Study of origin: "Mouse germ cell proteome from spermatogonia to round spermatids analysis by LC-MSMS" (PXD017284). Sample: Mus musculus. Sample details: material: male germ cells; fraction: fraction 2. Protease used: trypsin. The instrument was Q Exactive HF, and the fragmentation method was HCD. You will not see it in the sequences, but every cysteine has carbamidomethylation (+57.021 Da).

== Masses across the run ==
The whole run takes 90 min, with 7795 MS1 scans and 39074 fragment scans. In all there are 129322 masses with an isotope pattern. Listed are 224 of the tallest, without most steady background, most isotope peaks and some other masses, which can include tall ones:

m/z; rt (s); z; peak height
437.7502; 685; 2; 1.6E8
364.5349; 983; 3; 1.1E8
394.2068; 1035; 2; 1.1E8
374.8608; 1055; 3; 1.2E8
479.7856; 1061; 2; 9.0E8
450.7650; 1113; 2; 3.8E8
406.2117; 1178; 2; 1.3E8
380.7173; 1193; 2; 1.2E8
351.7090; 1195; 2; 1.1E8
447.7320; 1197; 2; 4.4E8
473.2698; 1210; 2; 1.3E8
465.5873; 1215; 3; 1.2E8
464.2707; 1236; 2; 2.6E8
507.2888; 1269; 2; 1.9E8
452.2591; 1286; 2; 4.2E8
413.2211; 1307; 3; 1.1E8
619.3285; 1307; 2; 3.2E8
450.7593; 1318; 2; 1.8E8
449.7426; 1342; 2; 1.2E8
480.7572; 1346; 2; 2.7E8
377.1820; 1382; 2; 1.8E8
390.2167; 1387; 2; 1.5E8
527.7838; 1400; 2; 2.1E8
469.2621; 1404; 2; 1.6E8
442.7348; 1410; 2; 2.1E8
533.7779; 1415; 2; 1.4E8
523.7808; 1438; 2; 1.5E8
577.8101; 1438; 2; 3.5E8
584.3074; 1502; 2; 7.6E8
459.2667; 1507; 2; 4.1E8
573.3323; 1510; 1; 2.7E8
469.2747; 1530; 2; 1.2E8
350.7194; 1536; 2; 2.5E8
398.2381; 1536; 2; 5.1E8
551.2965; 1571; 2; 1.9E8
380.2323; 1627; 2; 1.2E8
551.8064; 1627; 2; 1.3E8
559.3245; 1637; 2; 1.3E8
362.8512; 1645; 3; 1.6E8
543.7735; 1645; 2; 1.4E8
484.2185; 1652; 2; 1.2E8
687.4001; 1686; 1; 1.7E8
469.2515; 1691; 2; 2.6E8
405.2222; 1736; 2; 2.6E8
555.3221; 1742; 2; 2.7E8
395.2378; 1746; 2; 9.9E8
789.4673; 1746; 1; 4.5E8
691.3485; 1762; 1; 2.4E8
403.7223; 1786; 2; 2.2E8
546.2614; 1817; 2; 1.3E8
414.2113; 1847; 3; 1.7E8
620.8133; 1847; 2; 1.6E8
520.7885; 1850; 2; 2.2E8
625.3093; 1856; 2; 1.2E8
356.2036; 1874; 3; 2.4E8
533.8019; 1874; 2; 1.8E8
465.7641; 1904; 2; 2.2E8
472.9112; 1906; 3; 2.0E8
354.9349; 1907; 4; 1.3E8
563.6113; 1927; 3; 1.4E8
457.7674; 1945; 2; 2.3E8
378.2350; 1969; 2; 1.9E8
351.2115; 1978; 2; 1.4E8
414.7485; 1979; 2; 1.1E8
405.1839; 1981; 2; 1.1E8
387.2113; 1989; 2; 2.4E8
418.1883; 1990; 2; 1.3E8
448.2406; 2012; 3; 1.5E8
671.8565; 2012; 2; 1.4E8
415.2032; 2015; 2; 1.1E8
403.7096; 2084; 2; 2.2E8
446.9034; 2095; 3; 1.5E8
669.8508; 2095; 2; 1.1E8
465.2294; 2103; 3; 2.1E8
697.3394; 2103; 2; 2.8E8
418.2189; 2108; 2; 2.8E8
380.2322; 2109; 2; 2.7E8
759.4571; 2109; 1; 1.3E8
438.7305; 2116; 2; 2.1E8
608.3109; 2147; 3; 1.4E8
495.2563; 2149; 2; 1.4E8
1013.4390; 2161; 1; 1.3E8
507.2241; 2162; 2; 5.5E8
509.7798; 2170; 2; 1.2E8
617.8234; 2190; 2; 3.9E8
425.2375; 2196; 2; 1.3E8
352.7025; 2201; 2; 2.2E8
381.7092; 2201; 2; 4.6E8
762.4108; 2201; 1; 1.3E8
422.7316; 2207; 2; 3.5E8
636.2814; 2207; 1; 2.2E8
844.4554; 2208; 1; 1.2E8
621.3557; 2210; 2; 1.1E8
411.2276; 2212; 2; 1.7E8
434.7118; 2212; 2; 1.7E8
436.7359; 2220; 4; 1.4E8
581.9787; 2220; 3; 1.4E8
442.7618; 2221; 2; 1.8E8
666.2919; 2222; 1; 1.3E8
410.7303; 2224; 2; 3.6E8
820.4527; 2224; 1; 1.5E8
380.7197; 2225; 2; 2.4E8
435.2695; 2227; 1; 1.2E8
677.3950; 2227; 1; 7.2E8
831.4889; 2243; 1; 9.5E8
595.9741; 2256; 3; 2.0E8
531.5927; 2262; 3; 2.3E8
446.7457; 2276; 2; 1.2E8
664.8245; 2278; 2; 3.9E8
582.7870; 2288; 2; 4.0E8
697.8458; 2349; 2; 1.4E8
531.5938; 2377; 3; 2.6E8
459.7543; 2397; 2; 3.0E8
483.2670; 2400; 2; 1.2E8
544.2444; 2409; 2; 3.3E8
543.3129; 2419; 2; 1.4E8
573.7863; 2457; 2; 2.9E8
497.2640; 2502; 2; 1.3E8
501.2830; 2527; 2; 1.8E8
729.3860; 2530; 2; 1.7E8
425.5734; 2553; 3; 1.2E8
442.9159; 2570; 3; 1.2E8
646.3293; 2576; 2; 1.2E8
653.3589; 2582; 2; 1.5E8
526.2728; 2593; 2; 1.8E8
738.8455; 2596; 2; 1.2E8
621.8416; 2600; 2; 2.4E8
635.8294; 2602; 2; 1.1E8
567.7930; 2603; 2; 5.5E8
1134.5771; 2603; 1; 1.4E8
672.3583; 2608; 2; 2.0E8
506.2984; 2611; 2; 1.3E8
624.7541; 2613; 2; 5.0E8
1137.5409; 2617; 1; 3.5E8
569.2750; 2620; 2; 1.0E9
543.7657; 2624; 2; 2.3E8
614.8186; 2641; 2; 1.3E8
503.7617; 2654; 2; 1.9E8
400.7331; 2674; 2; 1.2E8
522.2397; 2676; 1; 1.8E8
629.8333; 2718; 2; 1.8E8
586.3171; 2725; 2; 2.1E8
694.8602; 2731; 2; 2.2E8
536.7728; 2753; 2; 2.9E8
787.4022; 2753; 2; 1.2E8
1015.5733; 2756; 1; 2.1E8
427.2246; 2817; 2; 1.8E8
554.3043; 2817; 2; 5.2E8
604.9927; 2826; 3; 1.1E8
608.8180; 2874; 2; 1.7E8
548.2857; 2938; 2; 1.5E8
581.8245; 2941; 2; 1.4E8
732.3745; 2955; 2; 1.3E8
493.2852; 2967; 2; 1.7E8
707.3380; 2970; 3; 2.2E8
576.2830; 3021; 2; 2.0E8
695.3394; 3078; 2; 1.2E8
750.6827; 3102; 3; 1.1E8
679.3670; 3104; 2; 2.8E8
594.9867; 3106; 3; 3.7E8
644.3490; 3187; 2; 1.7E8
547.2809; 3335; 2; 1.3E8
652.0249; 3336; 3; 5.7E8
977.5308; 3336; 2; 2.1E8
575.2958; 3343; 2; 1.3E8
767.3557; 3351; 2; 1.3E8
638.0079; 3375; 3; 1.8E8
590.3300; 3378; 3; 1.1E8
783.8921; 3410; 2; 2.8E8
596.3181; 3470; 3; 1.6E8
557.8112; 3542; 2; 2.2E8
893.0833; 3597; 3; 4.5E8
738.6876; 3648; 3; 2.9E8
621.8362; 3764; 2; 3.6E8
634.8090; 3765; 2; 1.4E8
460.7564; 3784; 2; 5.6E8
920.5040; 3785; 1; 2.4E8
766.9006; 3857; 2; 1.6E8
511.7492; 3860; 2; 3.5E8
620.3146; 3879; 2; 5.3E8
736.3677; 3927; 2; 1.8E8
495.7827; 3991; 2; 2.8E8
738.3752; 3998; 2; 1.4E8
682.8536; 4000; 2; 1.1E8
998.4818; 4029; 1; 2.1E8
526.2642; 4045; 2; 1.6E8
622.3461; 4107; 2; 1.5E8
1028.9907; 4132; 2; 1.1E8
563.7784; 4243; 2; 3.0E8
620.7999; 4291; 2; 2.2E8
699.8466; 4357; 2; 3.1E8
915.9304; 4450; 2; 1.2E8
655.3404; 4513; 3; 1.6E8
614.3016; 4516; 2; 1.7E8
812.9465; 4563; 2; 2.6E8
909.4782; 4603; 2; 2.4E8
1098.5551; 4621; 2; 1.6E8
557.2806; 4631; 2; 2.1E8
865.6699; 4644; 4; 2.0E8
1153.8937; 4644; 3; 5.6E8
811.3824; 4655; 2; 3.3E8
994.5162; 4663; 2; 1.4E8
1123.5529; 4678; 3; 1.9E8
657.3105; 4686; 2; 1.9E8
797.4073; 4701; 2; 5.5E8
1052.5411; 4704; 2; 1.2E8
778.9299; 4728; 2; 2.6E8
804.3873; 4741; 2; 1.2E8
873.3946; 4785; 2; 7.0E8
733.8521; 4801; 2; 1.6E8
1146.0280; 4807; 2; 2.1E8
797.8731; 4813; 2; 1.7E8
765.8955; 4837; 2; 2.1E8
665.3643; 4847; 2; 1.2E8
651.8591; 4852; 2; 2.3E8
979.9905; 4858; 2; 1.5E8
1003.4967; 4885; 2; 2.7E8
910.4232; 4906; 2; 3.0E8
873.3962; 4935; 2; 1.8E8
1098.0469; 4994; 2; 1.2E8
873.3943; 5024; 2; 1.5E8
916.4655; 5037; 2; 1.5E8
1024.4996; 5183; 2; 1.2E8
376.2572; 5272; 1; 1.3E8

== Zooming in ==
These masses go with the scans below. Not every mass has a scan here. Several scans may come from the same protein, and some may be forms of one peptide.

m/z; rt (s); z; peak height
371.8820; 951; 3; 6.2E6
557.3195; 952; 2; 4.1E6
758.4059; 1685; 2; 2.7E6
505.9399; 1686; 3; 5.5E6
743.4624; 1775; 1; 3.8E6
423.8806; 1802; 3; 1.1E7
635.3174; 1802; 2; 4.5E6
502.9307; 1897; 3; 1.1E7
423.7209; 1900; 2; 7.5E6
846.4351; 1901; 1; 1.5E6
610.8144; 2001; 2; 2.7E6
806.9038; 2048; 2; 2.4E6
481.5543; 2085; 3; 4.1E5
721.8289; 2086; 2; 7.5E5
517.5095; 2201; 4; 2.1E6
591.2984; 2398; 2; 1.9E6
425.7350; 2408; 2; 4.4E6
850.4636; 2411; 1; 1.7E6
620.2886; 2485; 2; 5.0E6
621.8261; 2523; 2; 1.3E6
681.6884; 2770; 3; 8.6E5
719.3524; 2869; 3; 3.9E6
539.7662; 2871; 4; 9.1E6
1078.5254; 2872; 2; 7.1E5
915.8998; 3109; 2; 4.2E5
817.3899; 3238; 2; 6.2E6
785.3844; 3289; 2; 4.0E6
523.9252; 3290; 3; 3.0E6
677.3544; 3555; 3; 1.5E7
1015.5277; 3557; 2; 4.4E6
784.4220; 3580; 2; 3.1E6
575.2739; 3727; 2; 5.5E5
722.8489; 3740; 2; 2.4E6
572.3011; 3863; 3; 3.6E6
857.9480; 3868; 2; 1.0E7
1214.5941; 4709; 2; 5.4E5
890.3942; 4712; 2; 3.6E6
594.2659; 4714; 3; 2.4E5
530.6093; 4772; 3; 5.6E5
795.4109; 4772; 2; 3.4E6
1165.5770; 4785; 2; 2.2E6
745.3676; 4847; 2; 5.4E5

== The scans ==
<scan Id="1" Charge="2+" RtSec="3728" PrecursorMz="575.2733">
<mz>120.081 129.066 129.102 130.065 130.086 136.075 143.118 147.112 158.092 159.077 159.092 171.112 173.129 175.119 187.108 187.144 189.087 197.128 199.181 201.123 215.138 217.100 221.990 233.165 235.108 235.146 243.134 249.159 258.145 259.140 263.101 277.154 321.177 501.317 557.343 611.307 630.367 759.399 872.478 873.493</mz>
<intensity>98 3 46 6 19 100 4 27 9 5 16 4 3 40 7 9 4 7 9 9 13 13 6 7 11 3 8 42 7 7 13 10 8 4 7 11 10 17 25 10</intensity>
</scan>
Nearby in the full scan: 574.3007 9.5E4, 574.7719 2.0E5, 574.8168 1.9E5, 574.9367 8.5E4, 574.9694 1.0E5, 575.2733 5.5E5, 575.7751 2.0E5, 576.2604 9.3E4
Peaks accounted for:
  147.112 y1 +K
  611.307 y5
  263.101 b2 +FD
  129.102 y1-H2O
  130.086 y1-NH3
  258.145 y2-H2O
  235.108 a2
  173.129 internal-IS-CO
  189.087 internal-ST
  201.123 internal-IS
  249.159 internal-YI-CO
  277.154 internal-YI
  120.081 imm(F)
  136.075 imm(Y)
Likeliest peptide: FDYISTFEK
Match probability: 50%

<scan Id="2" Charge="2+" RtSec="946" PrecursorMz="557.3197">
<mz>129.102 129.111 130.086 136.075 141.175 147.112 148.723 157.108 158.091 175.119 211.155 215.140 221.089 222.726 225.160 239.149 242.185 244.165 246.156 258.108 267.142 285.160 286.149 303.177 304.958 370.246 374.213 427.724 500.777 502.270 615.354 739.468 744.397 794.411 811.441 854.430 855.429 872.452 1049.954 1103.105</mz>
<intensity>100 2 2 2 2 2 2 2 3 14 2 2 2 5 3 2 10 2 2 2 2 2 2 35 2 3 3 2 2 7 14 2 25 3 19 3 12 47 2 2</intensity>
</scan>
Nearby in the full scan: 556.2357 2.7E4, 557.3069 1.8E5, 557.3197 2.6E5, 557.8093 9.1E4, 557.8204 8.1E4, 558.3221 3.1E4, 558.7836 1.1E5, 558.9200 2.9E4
Peaks accounted for:
  175.119 y1 +R
  246.156 y2 +A
  374.213 y3 +Q
  502.270 y4 +Q
  615.354 y5 +L
  744.397 y6 +E
  872.452 y7 +Q
  500.777 y8^2 +K
  242.185 b2 +LK
  370.246 b3 +Q
  157.108 y1-H2O
  158.091 y1-NH3
  855.429 y7-NH3
  427.724 y7-H2O^2
  225.160 b2-NH3
  258.108 internal-QE
  129.111 imm(R)
Likeliest peptide: LKQELQQAR
Match probability: 99%

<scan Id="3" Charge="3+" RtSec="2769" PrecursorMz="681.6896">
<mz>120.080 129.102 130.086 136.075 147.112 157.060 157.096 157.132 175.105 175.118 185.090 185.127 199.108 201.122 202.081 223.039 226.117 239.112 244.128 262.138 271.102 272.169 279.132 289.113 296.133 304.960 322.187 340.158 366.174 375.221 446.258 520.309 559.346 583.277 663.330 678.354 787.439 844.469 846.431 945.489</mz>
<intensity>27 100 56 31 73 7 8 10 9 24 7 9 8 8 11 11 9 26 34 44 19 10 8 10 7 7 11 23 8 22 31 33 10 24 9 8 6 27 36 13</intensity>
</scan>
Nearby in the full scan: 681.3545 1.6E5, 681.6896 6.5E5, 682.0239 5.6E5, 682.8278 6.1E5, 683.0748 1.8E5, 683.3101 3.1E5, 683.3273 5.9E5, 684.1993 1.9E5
Peaks accounted for:
  147.112 y1 +K
  262.138 y2 +D
  375.221 y3 +L
  446.258 y4 +A
  559.346 y5 +I
  787.439 y7 +EV
  844.469 y8 +G
  340.158 b3 +TTH
  583.277 b6 +TAA
  129.102 y1-H2O
  130.086 y1-NH3
  244.128 y2-H2O
  185.090 b2-H2O
  678.354 b7-H2O
  175.105 a2
  157.132 internal-AL-CO
  185.127 internal-AL
  239.112 internal-TH
Likeliest peptide: TTHTAALMQDKGEVIALDK via the M+1 peak
Match probability: 90%

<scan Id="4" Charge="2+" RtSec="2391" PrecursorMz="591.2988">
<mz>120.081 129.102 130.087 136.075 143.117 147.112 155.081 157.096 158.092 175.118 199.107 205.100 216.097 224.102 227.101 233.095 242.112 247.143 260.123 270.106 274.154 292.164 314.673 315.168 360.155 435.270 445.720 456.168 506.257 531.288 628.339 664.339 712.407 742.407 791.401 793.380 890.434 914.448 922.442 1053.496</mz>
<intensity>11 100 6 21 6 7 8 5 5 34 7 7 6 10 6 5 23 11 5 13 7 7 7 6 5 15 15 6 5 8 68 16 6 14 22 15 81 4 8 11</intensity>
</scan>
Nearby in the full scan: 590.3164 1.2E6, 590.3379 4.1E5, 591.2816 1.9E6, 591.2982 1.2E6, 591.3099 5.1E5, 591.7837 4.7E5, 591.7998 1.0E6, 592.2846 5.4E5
Peaks accounted for:
  175.118 y1 +R
  435.270 y3 +LF
  664.339 y5 +ND
  793.380 y6 +E
  890.434 y7 +P
  445.720 y7^2
  1053.496 y8 +Y
  292.164 b2 +KY
  158.092 y1-NH3
  274.154 b2-H2O
  456.168 internal-PEND
  120.081 imm(F)
  136.075 imm(Y)
Likeliest peptide: KYPENDLFR
Match probability: 99%

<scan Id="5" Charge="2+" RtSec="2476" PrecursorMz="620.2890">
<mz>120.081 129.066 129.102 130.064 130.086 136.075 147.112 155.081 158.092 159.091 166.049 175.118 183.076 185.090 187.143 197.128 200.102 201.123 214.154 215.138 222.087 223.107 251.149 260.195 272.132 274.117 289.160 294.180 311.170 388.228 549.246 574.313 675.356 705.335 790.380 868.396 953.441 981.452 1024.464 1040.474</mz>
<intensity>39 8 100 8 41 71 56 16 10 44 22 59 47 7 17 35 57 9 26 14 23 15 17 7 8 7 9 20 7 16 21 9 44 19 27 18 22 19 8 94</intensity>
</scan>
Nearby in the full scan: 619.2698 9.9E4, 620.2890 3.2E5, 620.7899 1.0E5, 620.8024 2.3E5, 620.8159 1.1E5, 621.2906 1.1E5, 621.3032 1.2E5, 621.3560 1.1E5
Peaks accounted for:
  175.118 y1 +R
  289.160 y2 +N
  388.228 y3 +V
  675.356 y5 +TW
  790.380 y6 +D
  953.441 y7 +Y
  1040.474 y8 +S
  200.102 b2 +AQ
  158.092 y1-NH3
  272.132 y2-NH3
  183.076 b2-NH3
  136.075 imm(Y)
  159.091 imm(W)
Likeliest peptide: AQSYDTWVNR
Match probability: 99%

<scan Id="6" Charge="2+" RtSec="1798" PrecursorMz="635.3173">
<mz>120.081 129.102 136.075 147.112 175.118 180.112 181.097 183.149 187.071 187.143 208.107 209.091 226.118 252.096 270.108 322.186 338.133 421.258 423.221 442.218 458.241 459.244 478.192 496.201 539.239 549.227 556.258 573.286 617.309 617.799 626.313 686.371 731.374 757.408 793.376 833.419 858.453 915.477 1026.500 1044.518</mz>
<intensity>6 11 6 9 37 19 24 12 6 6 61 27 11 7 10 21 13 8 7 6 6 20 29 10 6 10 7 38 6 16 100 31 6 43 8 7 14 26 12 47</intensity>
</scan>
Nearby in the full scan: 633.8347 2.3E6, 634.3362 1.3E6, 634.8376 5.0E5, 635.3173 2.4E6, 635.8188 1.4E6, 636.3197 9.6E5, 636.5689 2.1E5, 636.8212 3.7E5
Peaks accounted for:
  175.118 y1 +R
  322.186 y2 +F
  459.244 y3 +H
  573.286 y4 +N
  686.371 y5 +L
  757.408 y6 +A
  858.453 y7 +T
  915.477 y8 +G
  458.241 y8^2
  1044.518 y9 +E
  226.118 b2 +QP
  442.218 y3-NH3
  556.258 y4-NH3
  1026.500 y9-H2O
  208.107 b2-H2O
  209.091 b2-NH3
  338.133 b3-NH3
  496.201 b5-NH3
  793.376 b8-H2O
  626.313 precursor-H2O^2
  187.071 internal-EG
  120.081 imm(F)
Likeliest peptide: QPEGTALNHFR
Match probability: 99%

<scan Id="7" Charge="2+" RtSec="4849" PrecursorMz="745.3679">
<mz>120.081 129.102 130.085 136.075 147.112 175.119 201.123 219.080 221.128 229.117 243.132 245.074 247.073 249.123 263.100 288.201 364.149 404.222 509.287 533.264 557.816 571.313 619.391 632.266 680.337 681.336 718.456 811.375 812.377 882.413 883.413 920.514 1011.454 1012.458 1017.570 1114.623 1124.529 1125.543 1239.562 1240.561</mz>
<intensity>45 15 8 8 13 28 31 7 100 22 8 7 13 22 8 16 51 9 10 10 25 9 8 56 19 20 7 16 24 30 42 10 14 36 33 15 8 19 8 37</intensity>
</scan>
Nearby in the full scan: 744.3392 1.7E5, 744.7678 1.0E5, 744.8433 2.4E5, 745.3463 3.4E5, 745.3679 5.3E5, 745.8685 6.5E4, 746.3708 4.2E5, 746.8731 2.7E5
Peaks accounted for:
  175.119 y1 +R
  288.201 y2 +L
  619.391 y5 +LAF
  718.456 y6 +V
  920.514 y8 +SD
  1017.570 y9 +P
  509.287 y9^2
  1114.623 y10 +P
  557.816 y10^2
  247.073 b2 +MD
  219.080 a2
  120.081 imm(F)
Likeliest peptide: MDEPPSDVLAFLR
Match probability: 99%
Looks chimeric with: TFDLEAMFEQTR/2 at m/z 744.34, with b2 249.123, b3 364.149, y3 404.222, y4 533.264, y5 680.337, y6 811.375, y7 882.413, y8 1011.454, y9 1124.529, y10 1239.562

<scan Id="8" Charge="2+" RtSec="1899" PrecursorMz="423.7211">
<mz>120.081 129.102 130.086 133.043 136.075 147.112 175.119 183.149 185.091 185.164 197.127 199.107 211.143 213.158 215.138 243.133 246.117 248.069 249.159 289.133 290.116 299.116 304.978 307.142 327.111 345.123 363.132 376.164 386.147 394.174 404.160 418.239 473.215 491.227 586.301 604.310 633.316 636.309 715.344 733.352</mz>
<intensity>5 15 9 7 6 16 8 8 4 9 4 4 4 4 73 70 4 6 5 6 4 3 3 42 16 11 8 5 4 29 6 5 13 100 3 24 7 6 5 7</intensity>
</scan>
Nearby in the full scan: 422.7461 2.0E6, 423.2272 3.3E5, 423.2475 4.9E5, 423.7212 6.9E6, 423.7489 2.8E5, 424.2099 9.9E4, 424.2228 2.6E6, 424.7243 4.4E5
Peaks accounted for:
  147.112 y1 +K
  307.142 y2 +C
  394.174 y3 +S
  491.227 y4 +P
  246.117 y4^2
  604.310 y5 +I
  733.352 y6 +E
  243.133 b2 +IE
  129.102 y1-H2O
  130.086 y1-NH3
  289.133 y2-H2O
  290.116 y2-NH3
  376.164 y3-H2O
  473.215 y4-H2O
  586.301 y5-H2O
  715.344 y6-H2O
  215.138 a2
  183.149 internal-IP-CO
  185.091 internal-PS
  211.143 internal-IP
  248.069 internal-SC
  327.111 internal-PSC-H2O
  345.123 internal-PSC
  133.043 imm(C(cam))
Likeliest peptide: IEIPSCK
Match probability: 99%

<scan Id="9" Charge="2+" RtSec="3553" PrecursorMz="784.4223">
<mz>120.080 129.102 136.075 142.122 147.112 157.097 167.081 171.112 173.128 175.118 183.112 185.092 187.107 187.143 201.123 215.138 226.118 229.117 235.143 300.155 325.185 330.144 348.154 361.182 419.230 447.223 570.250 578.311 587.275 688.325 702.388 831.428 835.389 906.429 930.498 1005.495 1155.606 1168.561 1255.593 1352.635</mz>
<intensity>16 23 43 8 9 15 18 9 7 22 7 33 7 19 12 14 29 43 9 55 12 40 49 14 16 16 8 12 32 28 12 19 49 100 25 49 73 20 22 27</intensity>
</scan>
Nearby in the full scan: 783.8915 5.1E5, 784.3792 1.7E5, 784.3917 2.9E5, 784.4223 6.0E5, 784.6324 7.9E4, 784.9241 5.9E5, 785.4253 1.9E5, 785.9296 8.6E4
Peaks accounted for:
  175.118 y1 +R
  702.388 y7
  831.428 y8 +E
  930.498 y9 +V
  1155.606 y11 +PQ
  578.311 y11^2
  229.117 b2 +LD
  300.155 b3 +A
  201.123 a2
  325.185 internal-PQV
Likeliest peptide: LDALPQVESQVAAAR
Match probability: 99%

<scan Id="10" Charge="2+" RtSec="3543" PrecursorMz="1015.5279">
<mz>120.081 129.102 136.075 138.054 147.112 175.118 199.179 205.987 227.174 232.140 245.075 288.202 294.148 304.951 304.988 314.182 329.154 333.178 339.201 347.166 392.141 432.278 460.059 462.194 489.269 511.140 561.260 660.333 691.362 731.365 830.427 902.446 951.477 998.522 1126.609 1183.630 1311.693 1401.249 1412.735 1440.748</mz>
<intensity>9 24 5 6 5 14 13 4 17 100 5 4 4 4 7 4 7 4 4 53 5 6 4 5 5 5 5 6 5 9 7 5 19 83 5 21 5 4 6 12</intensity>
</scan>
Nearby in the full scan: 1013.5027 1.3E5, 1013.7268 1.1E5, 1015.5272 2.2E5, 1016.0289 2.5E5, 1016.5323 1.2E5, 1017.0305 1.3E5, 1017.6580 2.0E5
Peaks accounted for:
  175.118 y1 +R
  232.140 y2 +G
  347.166 y3 +N[Deamidated]
  462.194 y4 +D
  561.260 y5 +V
  660.333 y6 +V
  731.365 y7 +A
  830.427 y8 +V
  998.522 y10 +PA
  1126.609 y11 +K
  1183.630 y12 +G
  1311.693 y13 +Q
  1412.735 y14 +T
  902.446 y17^2 +FDE
  227.174 b2 +LL
  489.269 b4 +FD
  329.154 y3-H2O
  199.179 a2
  245.075 internal-DE
  314.182 internal-QGK
  339.201 internal-PAVA
  392.141 internal-FDE
  120.081 imm(F)
Likeliest peptide: LLFDETQGKPAVAVVDN[Deamidated]GR
Match probability: 99%

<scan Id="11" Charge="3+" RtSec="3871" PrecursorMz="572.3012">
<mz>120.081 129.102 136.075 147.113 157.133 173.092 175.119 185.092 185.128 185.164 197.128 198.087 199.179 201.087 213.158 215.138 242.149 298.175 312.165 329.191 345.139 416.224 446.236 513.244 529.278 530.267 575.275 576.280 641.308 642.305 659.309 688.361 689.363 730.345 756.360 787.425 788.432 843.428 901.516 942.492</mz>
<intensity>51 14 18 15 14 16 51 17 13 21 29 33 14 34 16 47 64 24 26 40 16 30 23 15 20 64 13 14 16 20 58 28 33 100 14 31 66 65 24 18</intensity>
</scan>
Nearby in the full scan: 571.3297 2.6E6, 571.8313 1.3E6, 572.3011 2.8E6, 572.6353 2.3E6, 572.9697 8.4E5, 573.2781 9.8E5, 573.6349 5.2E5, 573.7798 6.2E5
Peaks accounted for:
  175.119 y1 +R
  329.191 y3 +PG
  416.224 y4 +S
  530.267 y5 +N
  659.309 y6 +E
  730.345 y7 +A
  843.428 y8 +L
  942.492 y9 +V
  345.139 b4
  312.165 y3-NH3
  513.244 y5-NH3
  198.087 b3-H2O
  642.305 b7-H2O
  157.133 internal-LA-CO
  173.092 internal-AE-CO
  185.092 internal-SP
  185.128 internal-LA
  185.164 internal-LV-CO
  197.128 internal-IT-H2O
  201.087 internal-AE
  213.158 internal-LV
  215.138 internal-IT
Likeliest peptide: GSAEITTLVLAENSPGR
Match probability: 99%

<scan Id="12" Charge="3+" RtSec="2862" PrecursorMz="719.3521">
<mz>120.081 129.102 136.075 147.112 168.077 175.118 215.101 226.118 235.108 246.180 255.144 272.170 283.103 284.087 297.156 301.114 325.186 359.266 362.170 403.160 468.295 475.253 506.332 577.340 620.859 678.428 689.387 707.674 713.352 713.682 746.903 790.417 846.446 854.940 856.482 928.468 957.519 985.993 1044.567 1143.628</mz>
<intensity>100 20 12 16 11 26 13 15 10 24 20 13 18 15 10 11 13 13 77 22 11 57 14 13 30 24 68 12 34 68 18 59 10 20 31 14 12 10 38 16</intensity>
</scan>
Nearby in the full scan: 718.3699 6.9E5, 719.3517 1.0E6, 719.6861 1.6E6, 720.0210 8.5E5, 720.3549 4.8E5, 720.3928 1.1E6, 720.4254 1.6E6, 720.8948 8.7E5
Peaks accounted for:
  175.118 y1 +R
  272.170 y2 +P
  468.295 y4 +PV
  678.428 y6 +PL
  577.340 y10^2
  620.859 y11^2 +S
  689.387 y12^2 +H
  746.903 y13^2 +D
  790.417 y14^2 +S
  854.940 y15^2 +E
  928.468 y16^2 +F
  985.993 y17^2 +D
  301.114 b3 +QGD
  255.144 y2-NH3
  168.077 b2-H2O
  283.103 b3-H2O
  284.087 b3-NH3
  713.352 precursor-H2O^3
  713.682 precursor-NH3^3
  120.081 imm(F)
  136.075 imm(Y)
Likeliest peptide: QGDFESDHSGYVRPLPVPR
Match probability: 99%

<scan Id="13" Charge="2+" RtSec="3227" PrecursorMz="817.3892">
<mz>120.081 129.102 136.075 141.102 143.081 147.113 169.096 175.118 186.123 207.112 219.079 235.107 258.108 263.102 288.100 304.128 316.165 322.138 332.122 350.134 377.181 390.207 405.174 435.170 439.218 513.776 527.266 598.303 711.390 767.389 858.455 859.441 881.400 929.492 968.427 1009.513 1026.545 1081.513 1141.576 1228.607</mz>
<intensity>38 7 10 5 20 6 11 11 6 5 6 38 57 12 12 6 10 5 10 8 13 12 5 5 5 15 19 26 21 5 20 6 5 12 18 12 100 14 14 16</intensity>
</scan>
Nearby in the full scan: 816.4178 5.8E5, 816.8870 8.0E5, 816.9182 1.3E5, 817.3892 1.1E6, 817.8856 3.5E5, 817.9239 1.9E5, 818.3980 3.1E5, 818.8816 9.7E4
Peaks accounted for:
  147.113 y1 +K
  439.218 y3 +YE
  881.400 y7
  968.427 y8 +S
  1081.513 y9 +I
  219.079 b2 +MS
  129.102 y1-H2O
  288.100 b3-H2O
  435.170 b4-H2O
  120.081 imm(F)
  136.075 imm(Y)
Likeliest peptide: MSSFVISANEQYEK via the M+1 peak
Match probability: 90%

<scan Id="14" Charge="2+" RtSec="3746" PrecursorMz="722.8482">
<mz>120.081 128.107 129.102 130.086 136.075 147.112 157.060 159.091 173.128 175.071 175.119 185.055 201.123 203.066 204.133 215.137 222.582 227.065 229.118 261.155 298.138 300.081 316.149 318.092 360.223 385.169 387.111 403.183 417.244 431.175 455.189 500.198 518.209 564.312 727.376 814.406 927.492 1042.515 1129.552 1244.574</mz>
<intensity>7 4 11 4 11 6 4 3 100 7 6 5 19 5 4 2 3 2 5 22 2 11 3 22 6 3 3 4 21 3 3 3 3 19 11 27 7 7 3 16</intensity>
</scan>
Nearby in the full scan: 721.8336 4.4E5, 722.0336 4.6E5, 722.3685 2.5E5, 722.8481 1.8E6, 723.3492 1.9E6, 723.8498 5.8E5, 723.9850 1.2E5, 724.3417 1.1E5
Peaks accounted for:
  147.112 y1 +K
  204.133 y2 +G
  261.155 y3 +G
  360.223 y4 +V
  417.244 y5 +G
  564.312 y6 +F
  727.376 y7 +Y
  814.406 y8 +S
  927.492 y9 +I
  1042.515 y10 +D
  1129.552 y11 +S
  1244.574 y12 +N[Deamidated]
  201.123 b2 +SL
  316.149 b3 +N[Deamidated]
  403.183 b4 +S
  518.209 b5 +D
  129.102 y1-H2O
  130.086 y1-NH3
  298.138 b3-H2O
  385.169 b4-H2O
  500.198 b5-H2O
  173.128 a2
  175.071 internal-N[Deamidated]S-CO
  185.055 internal-N[Deamidated]S-H2O
  203.066 internal-N[Deamidated]S
  229.118 internal-LN[Deamidated]
  300.081 internal-N[Deamidated]SD-H2O
  318.092 internal-N[Deamidated]SD
  431.175 internal-LN[Deamidated]SD
  455.189 internal-SYFG
  120.081 imm(F)
  136.075 imm(Y)
Likeliest peptide: SLN[Deamidated]SDISYFGVGGK
Match probability: 99%

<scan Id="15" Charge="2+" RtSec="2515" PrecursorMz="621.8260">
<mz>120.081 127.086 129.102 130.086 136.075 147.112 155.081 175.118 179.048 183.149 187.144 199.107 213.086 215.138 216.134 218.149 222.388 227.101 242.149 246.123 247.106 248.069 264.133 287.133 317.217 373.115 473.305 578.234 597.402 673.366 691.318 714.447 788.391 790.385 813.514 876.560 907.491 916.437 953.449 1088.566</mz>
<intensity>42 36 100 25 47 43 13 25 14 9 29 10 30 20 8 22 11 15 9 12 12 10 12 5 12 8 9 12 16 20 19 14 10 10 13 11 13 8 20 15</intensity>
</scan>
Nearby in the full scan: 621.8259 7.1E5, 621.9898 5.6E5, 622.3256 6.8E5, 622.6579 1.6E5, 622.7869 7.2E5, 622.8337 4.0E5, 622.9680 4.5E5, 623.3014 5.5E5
Peaks accounted for:
  147.112 y1 +K
  218.149 y2 +A
  317.217 y3 +V
  473.305 y5 +GV
  714.447 y7 +IQ
  813.514 y8 +V
  1088.566 y10 +N[Deamidated]C
  155.081 b2 +GP
  129.102 y1-H2O
  130.086 y1-NH3
  127.086 a2
  373.115 internal-PN[Deamidated]C
Likeliest peptide: GPN[Deamidated]CVIQGVVAK
Match probability: 99%

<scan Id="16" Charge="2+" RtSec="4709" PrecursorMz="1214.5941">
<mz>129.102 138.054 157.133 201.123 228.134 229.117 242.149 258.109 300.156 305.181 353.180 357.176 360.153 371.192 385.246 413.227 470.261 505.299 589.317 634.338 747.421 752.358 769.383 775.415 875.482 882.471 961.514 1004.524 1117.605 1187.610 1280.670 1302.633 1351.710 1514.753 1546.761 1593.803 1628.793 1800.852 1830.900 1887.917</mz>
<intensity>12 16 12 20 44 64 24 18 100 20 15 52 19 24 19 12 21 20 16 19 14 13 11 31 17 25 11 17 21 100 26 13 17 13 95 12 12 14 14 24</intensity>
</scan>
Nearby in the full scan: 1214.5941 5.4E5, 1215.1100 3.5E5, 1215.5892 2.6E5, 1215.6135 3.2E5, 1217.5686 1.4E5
Peaks accounted for:
  305.181 y3 +SAK
  505.299 y5 +SL
  634.338 y6 +E
  747.421 y7 +L
  875.482 y8 +Q
  1004.524 y9 +E
  1117.605 y10 +L
  1280.670 y11 +Y
  1351.710 y12 +A
  1514.753 y13 +Y
  1628.793 y14 +N
  1800.852 y16 +GN[Deamidated]
  229.117 b2 +VE
  300.156 b3 +A
  129.102 y1-H2O
  201.123 a2
  353.180 internal-LEQ-H2O
  371.192 internal-LEQ
Likeliest peptide: VEAIQSGN[Deamidated]NYAYLEQLESLSAK
Match probability: 80%
Close rivals: VEAIQSGNN[Deamidated]YAYLEQLESLSAK - 15%
Positional isomers that this scan does not fully resolve.

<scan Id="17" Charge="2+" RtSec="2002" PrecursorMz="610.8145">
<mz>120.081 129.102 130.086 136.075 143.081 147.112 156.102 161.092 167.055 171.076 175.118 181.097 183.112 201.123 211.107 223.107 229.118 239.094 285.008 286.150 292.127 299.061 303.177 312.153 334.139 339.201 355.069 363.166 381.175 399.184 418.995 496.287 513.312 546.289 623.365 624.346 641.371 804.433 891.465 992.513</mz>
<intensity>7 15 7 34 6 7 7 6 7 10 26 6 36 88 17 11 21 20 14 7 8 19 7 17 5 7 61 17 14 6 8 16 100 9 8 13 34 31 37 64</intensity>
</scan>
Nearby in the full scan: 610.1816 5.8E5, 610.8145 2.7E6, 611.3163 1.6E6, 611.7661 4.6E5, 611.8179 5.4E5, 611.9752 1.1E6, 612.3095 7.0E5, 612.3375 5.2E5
Peaks accounted for:
  175.118 y1 +R
  303.177 y2 +Q
  513.312 y4 +PL
  641.371 y5 +Q
  804.433 y6 +Y
  891.465 y7 +S
  992.513 y8 +T
  546.289 y9^2 +V
  229.118 b2 +EV
  286.150 y2-NH3
  496.287 y4-NH3
  624.346 y5-NH3
  211.107 b2-H2O
  312.153 b3-H2O
  399.184 b4-H2O
  201.123 a2
  292.127 internal-YQ
  339.201 internal-QPL
  136.075 imm(Y)
Likeliest peptide: EVTSYQPLQR
Match probability: 99%

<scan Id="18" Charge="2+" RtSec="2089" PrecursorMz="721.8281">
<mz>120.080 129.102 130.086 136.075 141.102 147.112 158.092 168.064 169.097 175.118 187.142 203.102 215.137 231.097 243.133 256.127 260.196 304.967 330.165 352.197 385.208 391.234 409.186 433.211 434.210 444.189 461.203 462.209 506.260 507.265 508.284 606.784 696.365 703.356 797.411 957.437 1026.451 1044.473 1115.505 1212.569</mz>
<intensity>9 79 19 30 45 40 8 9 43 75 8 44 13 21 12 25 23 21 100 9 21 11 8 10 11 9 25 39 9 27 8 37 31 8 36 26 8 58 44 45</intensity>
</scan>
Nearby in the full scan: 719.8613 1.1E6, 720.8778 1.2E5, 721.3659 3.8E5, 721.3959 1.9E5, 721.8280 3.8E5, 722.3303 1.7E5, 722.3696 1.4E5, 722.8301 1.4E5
Peaks accounted for:
  175.118 y1 +R
  508.284 y4 +VFS
  696.365 y6 +ST
  797.411 y7 +T
  957.437 y8 +C
  1044.473 y9 +S
  1115.505 y10 +A
  1212.569 y11 +P
  606.784 y11^2
  231.097 b2 +TE
  158.092 y1-NH3
  1026.451 y9-H2O
  203.102 a2
  141.102 internal-PA-CO
  169.097 internal-PA
  256.127 internal-PAS
  120.080 imm(F)
Likeliest peptide: TEPASCTSTVFSR
Match probability: 99%

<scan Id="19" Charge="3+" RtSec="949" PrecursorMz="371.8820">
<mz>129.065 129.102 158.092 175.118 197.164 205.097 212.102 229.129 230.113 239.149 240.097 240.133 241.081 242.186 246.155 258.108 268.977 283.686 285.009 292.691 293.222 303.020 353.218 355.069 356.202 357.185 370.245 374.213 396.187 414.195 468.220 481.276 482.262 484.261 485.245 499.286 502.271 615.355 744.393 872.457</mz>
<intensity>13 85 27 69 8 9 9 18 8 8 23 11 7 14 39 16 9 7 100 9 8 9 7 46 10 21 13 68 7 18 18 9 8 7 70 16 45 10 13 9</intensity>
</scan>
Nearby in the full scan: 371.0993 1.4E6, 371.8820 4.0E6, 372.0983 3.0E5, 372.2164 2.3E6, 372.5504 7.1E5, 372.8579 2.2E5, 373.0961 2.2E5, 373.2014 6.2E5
The same neutral mass as scan 2, in a different charge state and at about the same time. Recurring here: scan 2's b3, y1, y2, y3, y4, y5, y6 and y7.
Peaks accounted for:
  175.118 y1 +R
  246.155 y2 +A
  374.213 y3 +Q
  502.271 y4 +Q
  615.355 y5 +L
  744.393 y6 +E
  872.457 y7 +Q
  242.186 b2 +LK
  370.245 b3 +Q
  499.286 b4 +E
  158.092 y1-NH3
  229.129 y2-NH3
  356.202 y3-H2O
  357.185 y3-NH3
  484.261 y4-H2O
  485.245 y4-NH3
  353.218 b3-NH3
  481.276 b4-H2O
  482.262 b4-NH3
  230.113 internal-QE-CO
  240.097 internal-QE-H2O
  258.108 internal-QE
Likeliest peptide: LKQELQQAR
Match probability: 98%

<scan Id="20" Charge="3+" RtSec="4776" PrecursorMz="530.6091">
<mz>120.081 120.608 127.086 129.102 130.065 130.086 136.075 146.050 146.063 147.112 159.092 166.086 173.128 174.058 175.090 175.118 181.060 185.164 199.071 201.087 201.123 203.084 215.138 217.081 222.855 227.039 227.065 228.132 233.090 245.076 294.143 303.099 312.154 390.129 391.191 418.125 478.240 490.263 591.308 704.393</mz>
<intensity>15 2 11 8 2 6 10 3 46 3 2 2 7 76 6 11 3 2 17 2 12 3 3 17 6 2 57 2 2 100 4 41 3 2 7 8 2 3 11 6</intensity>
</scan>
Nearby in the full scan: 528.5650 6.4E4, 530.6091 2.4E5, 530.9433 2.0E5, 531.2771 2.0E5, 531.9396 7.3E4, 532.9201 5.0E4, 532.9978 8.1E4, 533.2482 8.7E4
Peaks accounted for:
  175.118 y1 +R
  391.191 y3 +SE
  490.263 y4 +V
  591.308 y5 +T
  704.393 y6 +L
  203.084 b2 +AM
  175.090 a2
Likeliest peptide: AMAELQELLTVSER
Match probability: 90%

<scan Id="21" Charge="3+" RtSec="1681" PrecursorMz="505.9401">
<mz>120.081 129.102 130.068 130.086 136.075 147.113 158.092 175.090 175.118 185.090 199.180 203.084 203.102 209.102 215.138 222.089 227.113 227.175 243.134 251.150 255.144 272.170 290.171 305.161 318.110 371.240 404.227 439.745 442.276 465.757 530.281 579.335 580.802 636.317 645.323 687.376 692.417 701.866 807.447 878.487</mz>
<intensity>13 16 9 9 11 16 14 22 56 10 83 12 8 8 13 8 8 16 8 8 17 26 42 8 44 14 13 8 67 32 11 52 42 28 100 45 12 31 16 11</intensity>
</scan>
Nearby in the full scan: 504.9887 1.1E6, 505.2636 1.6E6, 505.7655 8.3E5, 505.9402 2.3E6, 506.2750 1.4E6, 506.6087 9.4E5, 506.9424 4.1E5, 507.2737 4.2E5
Peaks accounted for:
  175.118 y1 +R
  404.227 y4 +AAS
  687.376 y7 +PSV
  465.757 y9^2 +SR
  530.281 y10^2 +E
  580.802 y11^2 +T
  645.323 y12^2 +E
  701.866 y13^2 +L
  227.175 b2 +LL
  158.092 y1-NH3
  636.317 y12-H2O^2
  199.180 a2
  185.090 internal-PS
  215.138 internal-LE-CO
  243.134 internal-LE
Likeliest peptide: LLETESRPSVAASR
Match probability: 99%

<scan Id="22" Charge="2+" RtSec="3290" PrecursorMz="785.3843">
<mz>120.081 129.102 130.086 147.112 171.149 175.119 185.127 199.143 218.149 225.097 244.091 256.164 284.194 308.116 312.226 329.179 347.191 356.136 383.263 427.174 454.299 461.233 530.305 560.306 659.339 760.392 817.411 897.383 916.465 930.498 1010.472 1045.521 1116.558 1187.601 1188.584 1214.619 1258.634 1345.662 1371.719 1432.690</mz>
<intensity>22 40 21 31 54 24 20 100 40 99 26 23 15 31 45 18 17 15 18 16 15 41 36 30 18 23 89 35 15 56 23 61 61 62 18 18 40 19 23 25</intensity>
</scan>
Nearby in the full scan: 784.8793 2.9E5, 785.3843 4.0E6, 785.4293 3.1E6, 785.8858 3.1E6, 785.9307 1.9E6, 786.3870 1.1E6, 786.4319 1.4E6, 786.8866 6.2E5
Peaks accounted for:
  147.112 y1 +K
  218.149 y2 +A
  347.191 y3 +E
  461.233 y4 +N
  560.306 y5 +V
  916.465 y8 +ENI
  1214.619 y11 +ANL
  1345.662 y12 +M
  1432.690 y13 +S
  225.097 b2 +HS
  356.136 b3 +M
  427.174 b4 +A
  897.383 b8
  1010.472 b9 +I
  129.102 y1-H2O
  130.086 y1-NH3
  329.179 y3-H2O
Likeliest peptide: HSMANLENIVNEAK
Match probability: 99%

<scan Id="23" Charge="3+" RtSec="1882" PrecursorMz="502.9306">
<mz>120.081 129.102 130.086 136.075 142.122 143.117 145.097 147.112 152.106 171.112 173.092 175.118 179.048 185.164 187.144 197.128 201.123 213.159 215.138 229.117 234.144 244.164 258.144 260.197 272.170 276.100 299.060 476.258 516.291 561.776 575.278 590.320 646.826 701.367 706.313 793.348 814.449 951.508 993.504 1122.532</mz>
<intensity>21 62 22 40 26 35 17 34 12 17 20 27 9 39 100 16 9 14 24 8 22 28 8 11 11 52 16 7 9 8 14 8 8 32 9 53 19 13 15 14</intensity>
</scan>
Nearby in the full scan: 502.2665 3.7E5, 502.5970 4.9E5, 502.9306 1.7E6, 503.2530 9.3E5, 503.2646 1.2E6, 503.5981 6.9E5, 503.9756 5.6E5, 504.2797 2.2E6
Peaks accounted for:
  147.112 y1 +K
  234.144 y2 +S
  590.320 y5 +ENI
  993.504 y9
  1122.532 y10 +E
  561.776 y10^2
  646.826 y12^2 +AV
  215.138 b2 +LT
  129.102 y1-H2O
  130.086 y1-NH3
  197.128 b2-H2O
  187.144 a2
  276.100 internal-GSM
Likeliest peptide: LTAVEGSMKENISK
Match probability: 90%

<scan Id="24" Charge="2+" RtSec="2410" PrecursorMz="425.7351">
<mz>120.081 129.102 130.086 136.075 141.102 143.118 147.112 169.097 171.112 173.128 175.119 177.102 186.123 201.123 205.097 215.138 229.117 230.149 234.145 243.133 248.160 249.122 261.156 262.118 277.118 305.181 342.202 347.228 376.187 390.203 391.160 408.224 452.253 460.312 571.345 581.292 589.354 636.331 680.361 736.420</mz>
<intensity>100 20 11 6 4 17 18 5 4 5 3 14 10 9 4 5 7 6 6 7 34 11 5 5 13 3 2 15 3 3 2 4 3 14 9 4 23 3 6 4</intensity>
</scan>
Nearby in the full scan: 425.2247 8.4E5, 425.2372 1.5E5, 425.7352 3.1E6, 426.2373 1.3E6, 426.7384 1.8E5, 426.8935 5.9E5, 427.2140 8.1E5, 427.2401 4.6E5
Peaks accounted for:
  147.112 y1 +K
  248.160 y2 +T
  347.228 y3 +V
  460.312 y4 +I
  589.354 y5 +E
  736.420 y6 +F
  262.118 b3 +GGF
  391.160 b4 +E
  129.102 y1-H2O
  130.086 y1-NH3
  230.149 y2-H2O
  571.345 y5-H2O
  173.128 internal-VT-CO
  177.102 internal-GF-CO
  201.123 internal-VT
  205.097 internal-GF
  215.138 internal-EI-CO
  243.133 internal-EI
  249.122 internal-FE-CO
  277.118 internal-FE
  342.202 internal-EIV
  390.203 internal-FEI
  120.081 imm(F)
Likeliest peptide: GGFEIVTK
Match probability: 99%

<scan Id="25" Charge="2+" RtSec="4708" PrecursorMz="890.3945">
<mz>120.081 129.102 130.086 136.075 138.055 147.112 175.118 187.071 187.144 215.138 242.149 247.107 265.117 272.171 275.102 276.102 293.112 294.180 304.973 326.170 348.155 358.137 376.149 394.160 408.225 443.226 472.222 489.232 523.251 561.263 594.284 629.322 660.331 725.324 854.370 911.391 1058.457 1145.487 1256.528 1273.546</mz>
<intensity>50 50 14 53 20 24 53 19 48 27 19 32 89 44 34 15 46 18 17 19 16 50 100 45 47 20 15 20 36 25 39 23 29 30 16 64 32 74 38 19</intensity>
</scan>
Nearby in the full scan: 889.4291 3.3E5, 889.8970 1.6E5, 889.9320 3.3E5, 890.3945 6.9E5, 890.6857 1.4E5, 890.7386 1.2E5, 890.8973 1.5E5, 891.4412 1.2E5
Peaks accounted for:
  147.112 y1 +K
  294.180 y2 +F
  408.225 y3 +N
  523.251 y4 +D
  594.284 y5 +A
  725.324 y6 +M
  854.370 y7 +E
  911.391 y8 +G
  1058.457 y9 +F
  1145.487 y10 +S
  1273.546 y11 +Q
  293.112 b2 +EY
  394.160 b3 +T
  129.102 y1-H2O
  130.086 y1-NH3
  1256.528 y11-NH3
  275.102 b2-H2O
  376.149 b3-H2O
  489.232 b4-H2O
  265.117 a2
  187.071 internal-GE
  187.144 internal-TL-CO
  215.138 internal-TL
  242.149 internal-LQ
  120.081 imm(F)
  136.075 imm(Y)
Likeliest peptide: EYTLQSFGEMADNFK
Match probability: 99%

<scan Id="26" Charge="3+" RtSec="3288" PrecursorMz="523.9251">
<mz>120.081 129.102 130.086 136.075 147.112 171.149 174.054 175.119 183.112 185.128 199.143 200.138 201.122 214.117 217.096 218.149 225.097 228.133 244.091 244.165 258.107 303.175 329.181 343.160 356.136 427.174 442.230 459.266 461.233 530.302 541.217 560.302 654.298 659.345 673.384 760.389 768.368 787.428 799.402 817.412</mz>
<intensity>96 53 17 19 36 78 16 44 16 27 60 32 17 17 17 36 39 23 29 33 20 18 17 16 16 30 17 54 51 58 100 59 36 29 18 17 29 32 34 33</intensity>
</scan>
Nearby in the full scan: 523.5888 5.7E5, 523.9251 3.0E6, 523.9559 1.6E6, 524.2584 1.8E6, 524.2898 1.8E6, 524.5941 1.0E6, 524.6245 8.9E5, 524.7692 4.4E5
Same neutral mass as scan 22, in a different charge state and at about the same time. Shared peaks include scan 22's b2, b3, b4, y1, y2, y4 and y5.
Peaks accounted for:
  147.112 y1 +K
  218.149 y2 +A
  461.233 y4 +NE
  560.302 y5 +V
  673.384 y6 +I
  787.428 y7 +N
  225.097 b2 +HS
  356.136 b3 +M
  427.174 b4 +A
  541.217 b5 +N
  654.298 b6 +L
  129.102 y1-H2O
  130.086 y1-NH3
  200.138 y2-H2O
  201.122 y2-NH3
  329.181 y3-H2O
  343.160 internal-VNE
Likeliest peptide: HSMANLENIVNEAK
Match probability: 99%

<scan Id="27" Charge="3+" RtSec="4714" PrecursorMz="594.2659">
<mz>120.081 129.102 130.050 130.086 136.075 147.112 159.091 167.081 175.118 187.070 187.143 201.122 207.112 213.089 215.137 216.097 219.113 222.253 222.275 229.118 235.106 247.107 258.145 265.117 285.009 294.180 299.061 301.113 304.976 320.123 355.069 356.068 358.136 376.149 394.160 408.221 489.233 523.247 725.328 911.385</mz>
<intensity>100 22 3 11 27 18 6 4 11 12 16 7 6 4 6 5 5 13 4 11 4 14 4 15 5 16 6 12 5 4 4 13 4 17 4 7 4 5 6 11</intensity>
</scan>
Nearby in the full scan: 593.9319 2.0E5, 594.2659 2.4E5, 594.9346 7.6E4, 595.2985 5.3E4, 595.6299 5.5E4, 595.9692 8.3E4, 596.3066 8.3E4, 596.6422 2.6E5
Peaks accounted for:
  147.112 y1 +K
  294.180 y2 +F
  408.221 y3 +N
  523.247 y4 +D
  725.328 y6 +MA
  911.385 y8 +GE
  394.160 b3 +EYT
  129.102 y1-H2O
  130.086 y1-NH3
  376.149 b3-H2O
  489.233 b4-H2O
  265.117 a2
  187.070 internal-GE
  187.143 internal-TL-CO
  207.112 internal-SF-CO
  215.137 internal-TL
  216.097 internal-QS
  235.106 internal-SF
  301.113 internal-ADN
  120.081 imm(F)
  136.075 imm(Y)
Likeliest peptide: EYTLQSFGEMADNFK via the M+1 peak
Match probability: 99%

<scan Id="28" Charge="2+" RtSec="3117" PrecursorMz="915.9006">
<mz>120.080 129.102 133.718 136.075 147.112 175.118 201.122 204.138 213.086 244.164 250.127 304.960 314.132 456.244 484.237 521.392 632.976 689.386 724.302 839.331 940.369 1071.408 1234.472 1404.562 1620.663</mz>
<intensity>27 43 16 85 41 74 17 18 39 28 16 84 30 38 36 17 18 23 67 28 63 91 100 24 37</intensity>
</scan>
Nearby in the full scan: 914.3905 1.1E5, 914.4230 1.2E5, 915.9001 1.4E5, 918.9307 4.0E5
Peaks accounted for:
  175.118 y1 +R
  724.302 y7
  839.331 y8 +D
  940.369 y9 +T
  1071.408 y10 +M
  1234.472 y11 +Y
  1404.562 y13 +GL
  1620.663 y15 +DT
  484.237 b5
  456.244 a5
  213.086 internal-PD
  314.132 internal-PDT
  136.075 imm(Y)
Likeliest peptide: LPDTGLYMTDSGTGSCR
Match probability: 99%

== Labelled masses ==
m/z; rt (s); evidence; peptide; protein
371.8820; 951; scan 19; LKQELQQAR; Kdm5a
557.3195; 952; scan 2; LKQELQQAR; Kdm5a
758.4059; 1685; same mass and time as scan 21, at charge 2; LLETESRPSVAASR; Abraxas1
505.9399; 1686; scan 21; LLETESRPSVAASR; Abraxas1
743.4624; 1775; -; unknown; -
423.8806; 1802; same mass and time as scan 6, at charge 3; QPEGTALNHFR; Edc4
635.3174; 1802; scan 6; QPEGTALNHFR; Edc4
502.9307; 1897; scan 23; LTAVEGSMKENISK; Edc4
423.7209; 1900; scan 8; IEIPSCK; Smchd1
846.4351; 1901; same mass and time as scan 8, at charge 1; IEIPSCK; Smchd1
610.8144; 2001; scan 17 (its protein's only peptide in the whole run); EVTSYQPLQR; Nsun6 (rests on one peptide)
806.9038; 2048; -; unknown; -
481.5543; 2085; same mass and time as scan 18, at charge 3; TEPASCTSTVFSR; Abraxas1
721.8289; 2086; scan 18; TEPASCTSTVFSR; Abraxas1
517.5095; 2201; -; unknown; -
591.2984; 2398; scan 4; KYPENDLFR; Kdm5a
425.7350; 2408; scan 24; GGFEIVTK; Kdm5a
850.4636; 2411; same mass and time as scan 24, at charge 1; GGFEIVTK; Kdm5a
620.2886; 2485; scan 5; AQSYDTWVNR; Kdm5a
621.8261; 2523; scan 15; GPN[Deamidated]CVIQGVVAK; Smchd1
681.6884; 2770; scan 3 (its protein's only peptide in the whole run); TTHTAALMQDKGEVIALDK via the M+1 peak; Nsun6 (rests on one peptide)
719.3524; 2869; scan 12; QGDFESDHSGYVRPLPVPR; Smchd1
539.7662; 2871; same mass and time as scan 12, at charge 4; QGDFESDHSGYVRPLPVPR; Smchd1
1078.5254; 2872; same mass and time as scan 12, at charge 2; QGDFESDHSGYVRPLPVPR; Smchd1
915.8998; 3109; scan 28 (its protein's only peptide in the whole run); LPDTGLYMTDSGTGSCR; Lcorl (rests on one peptide)
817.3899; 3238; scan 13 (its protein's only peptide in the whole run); MSSFVISANEQYEK via the M+1 peak; Diaph3 (rests on one peptide)
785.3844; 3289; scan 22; HSMANLENIVNEAK; Kdm5a
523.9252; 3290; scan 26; HSMANLENIVNEAK; Kdm5a
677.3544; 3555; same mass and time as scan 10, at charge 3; LLFDETQGKPAVAVVDN[Deamidated]GR; Smchd1
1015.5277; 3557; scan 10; LLFDETQGKPAVAVVDN[Deamidated]GR; Smchd1
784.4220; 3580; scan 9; LDALPQVESQVAAAR; Kdm5a
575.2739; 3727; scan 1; FDYISTFEK (uncertain); Sec23ip, if the peptide is right
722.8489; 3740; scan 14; SLN[Deamidated]SDISYFGVGGK; Smchd1
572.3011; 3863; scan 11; GSAEITTLVLAENSPGR; Smchd1
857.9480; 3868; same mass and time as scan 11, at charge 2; GSAEITTLVLAENSPGR; Smchd1
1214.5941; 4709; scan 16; VEAIQSGN[Deamidated]NYAYLEQLESLSAK (site uncertain); Kdm5a
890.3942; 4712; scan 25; EYTLQSFGEMADNFK; Kdm5a
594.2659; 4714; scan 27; EYTLQSFGEMADNFK via the M+1 peak; Kdm5a
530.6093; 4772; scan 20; AMAELQELLTVSER; Kdm5a
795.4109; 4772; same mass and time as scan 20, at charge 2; AMAELQELLTVSER; Kdm5a
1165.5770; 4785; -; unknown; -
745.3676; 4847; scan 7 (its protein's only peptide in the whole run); MDEPPSDVLAFLR; Surf2 (rests on one peptide)

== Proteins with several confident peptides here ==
- Scans 2, 4, 5, 9, 16, 19, 20, 22, 24, 25, 26 and 27: 9 peptides of Lysine-specific demethylase 5A (Kdm5a, Q3UXZ9). These scans cover residues 128-135, 360-374, 736-745, 774-782, 894-902, 941-954, 969-982, 1008-1029 and 1037-1051 of its 1690 residues.
- Scans 3 and 17: 2 peptides of tRNA (cytosine(72)-C(5))-methyltransferase NSUN6 (Nsun6, Q7TS68). These scans cover residues 249-267 and 343-352 of its 476 residues.
- Scans 6 and 23: 2 peptides of Enhancer of mRNA-decapping protein 4 (Edc4, Q3UJB9). These scans cover residues 223-233 and 1079-1092 of its 1406 residues.
- Scans 8, 10, 11, 12, 14 and 15: 6 peptides of Structural maintenance of chromosomes flexible hinge domain-containing protein 1 (Smchd1, Q6P5D8). These scans cover residues 169-187, 208-240, 880-891, 1014-1020 and 1569-1585 of its 2007 residues.
- Scans 18 and 21: 2 peptides of BRCA1-A complex subunit Abraxas 1 (Abraxas1, Q8BPZ8). These scans cover residues 181-193 and 361-374 of its 407 residues.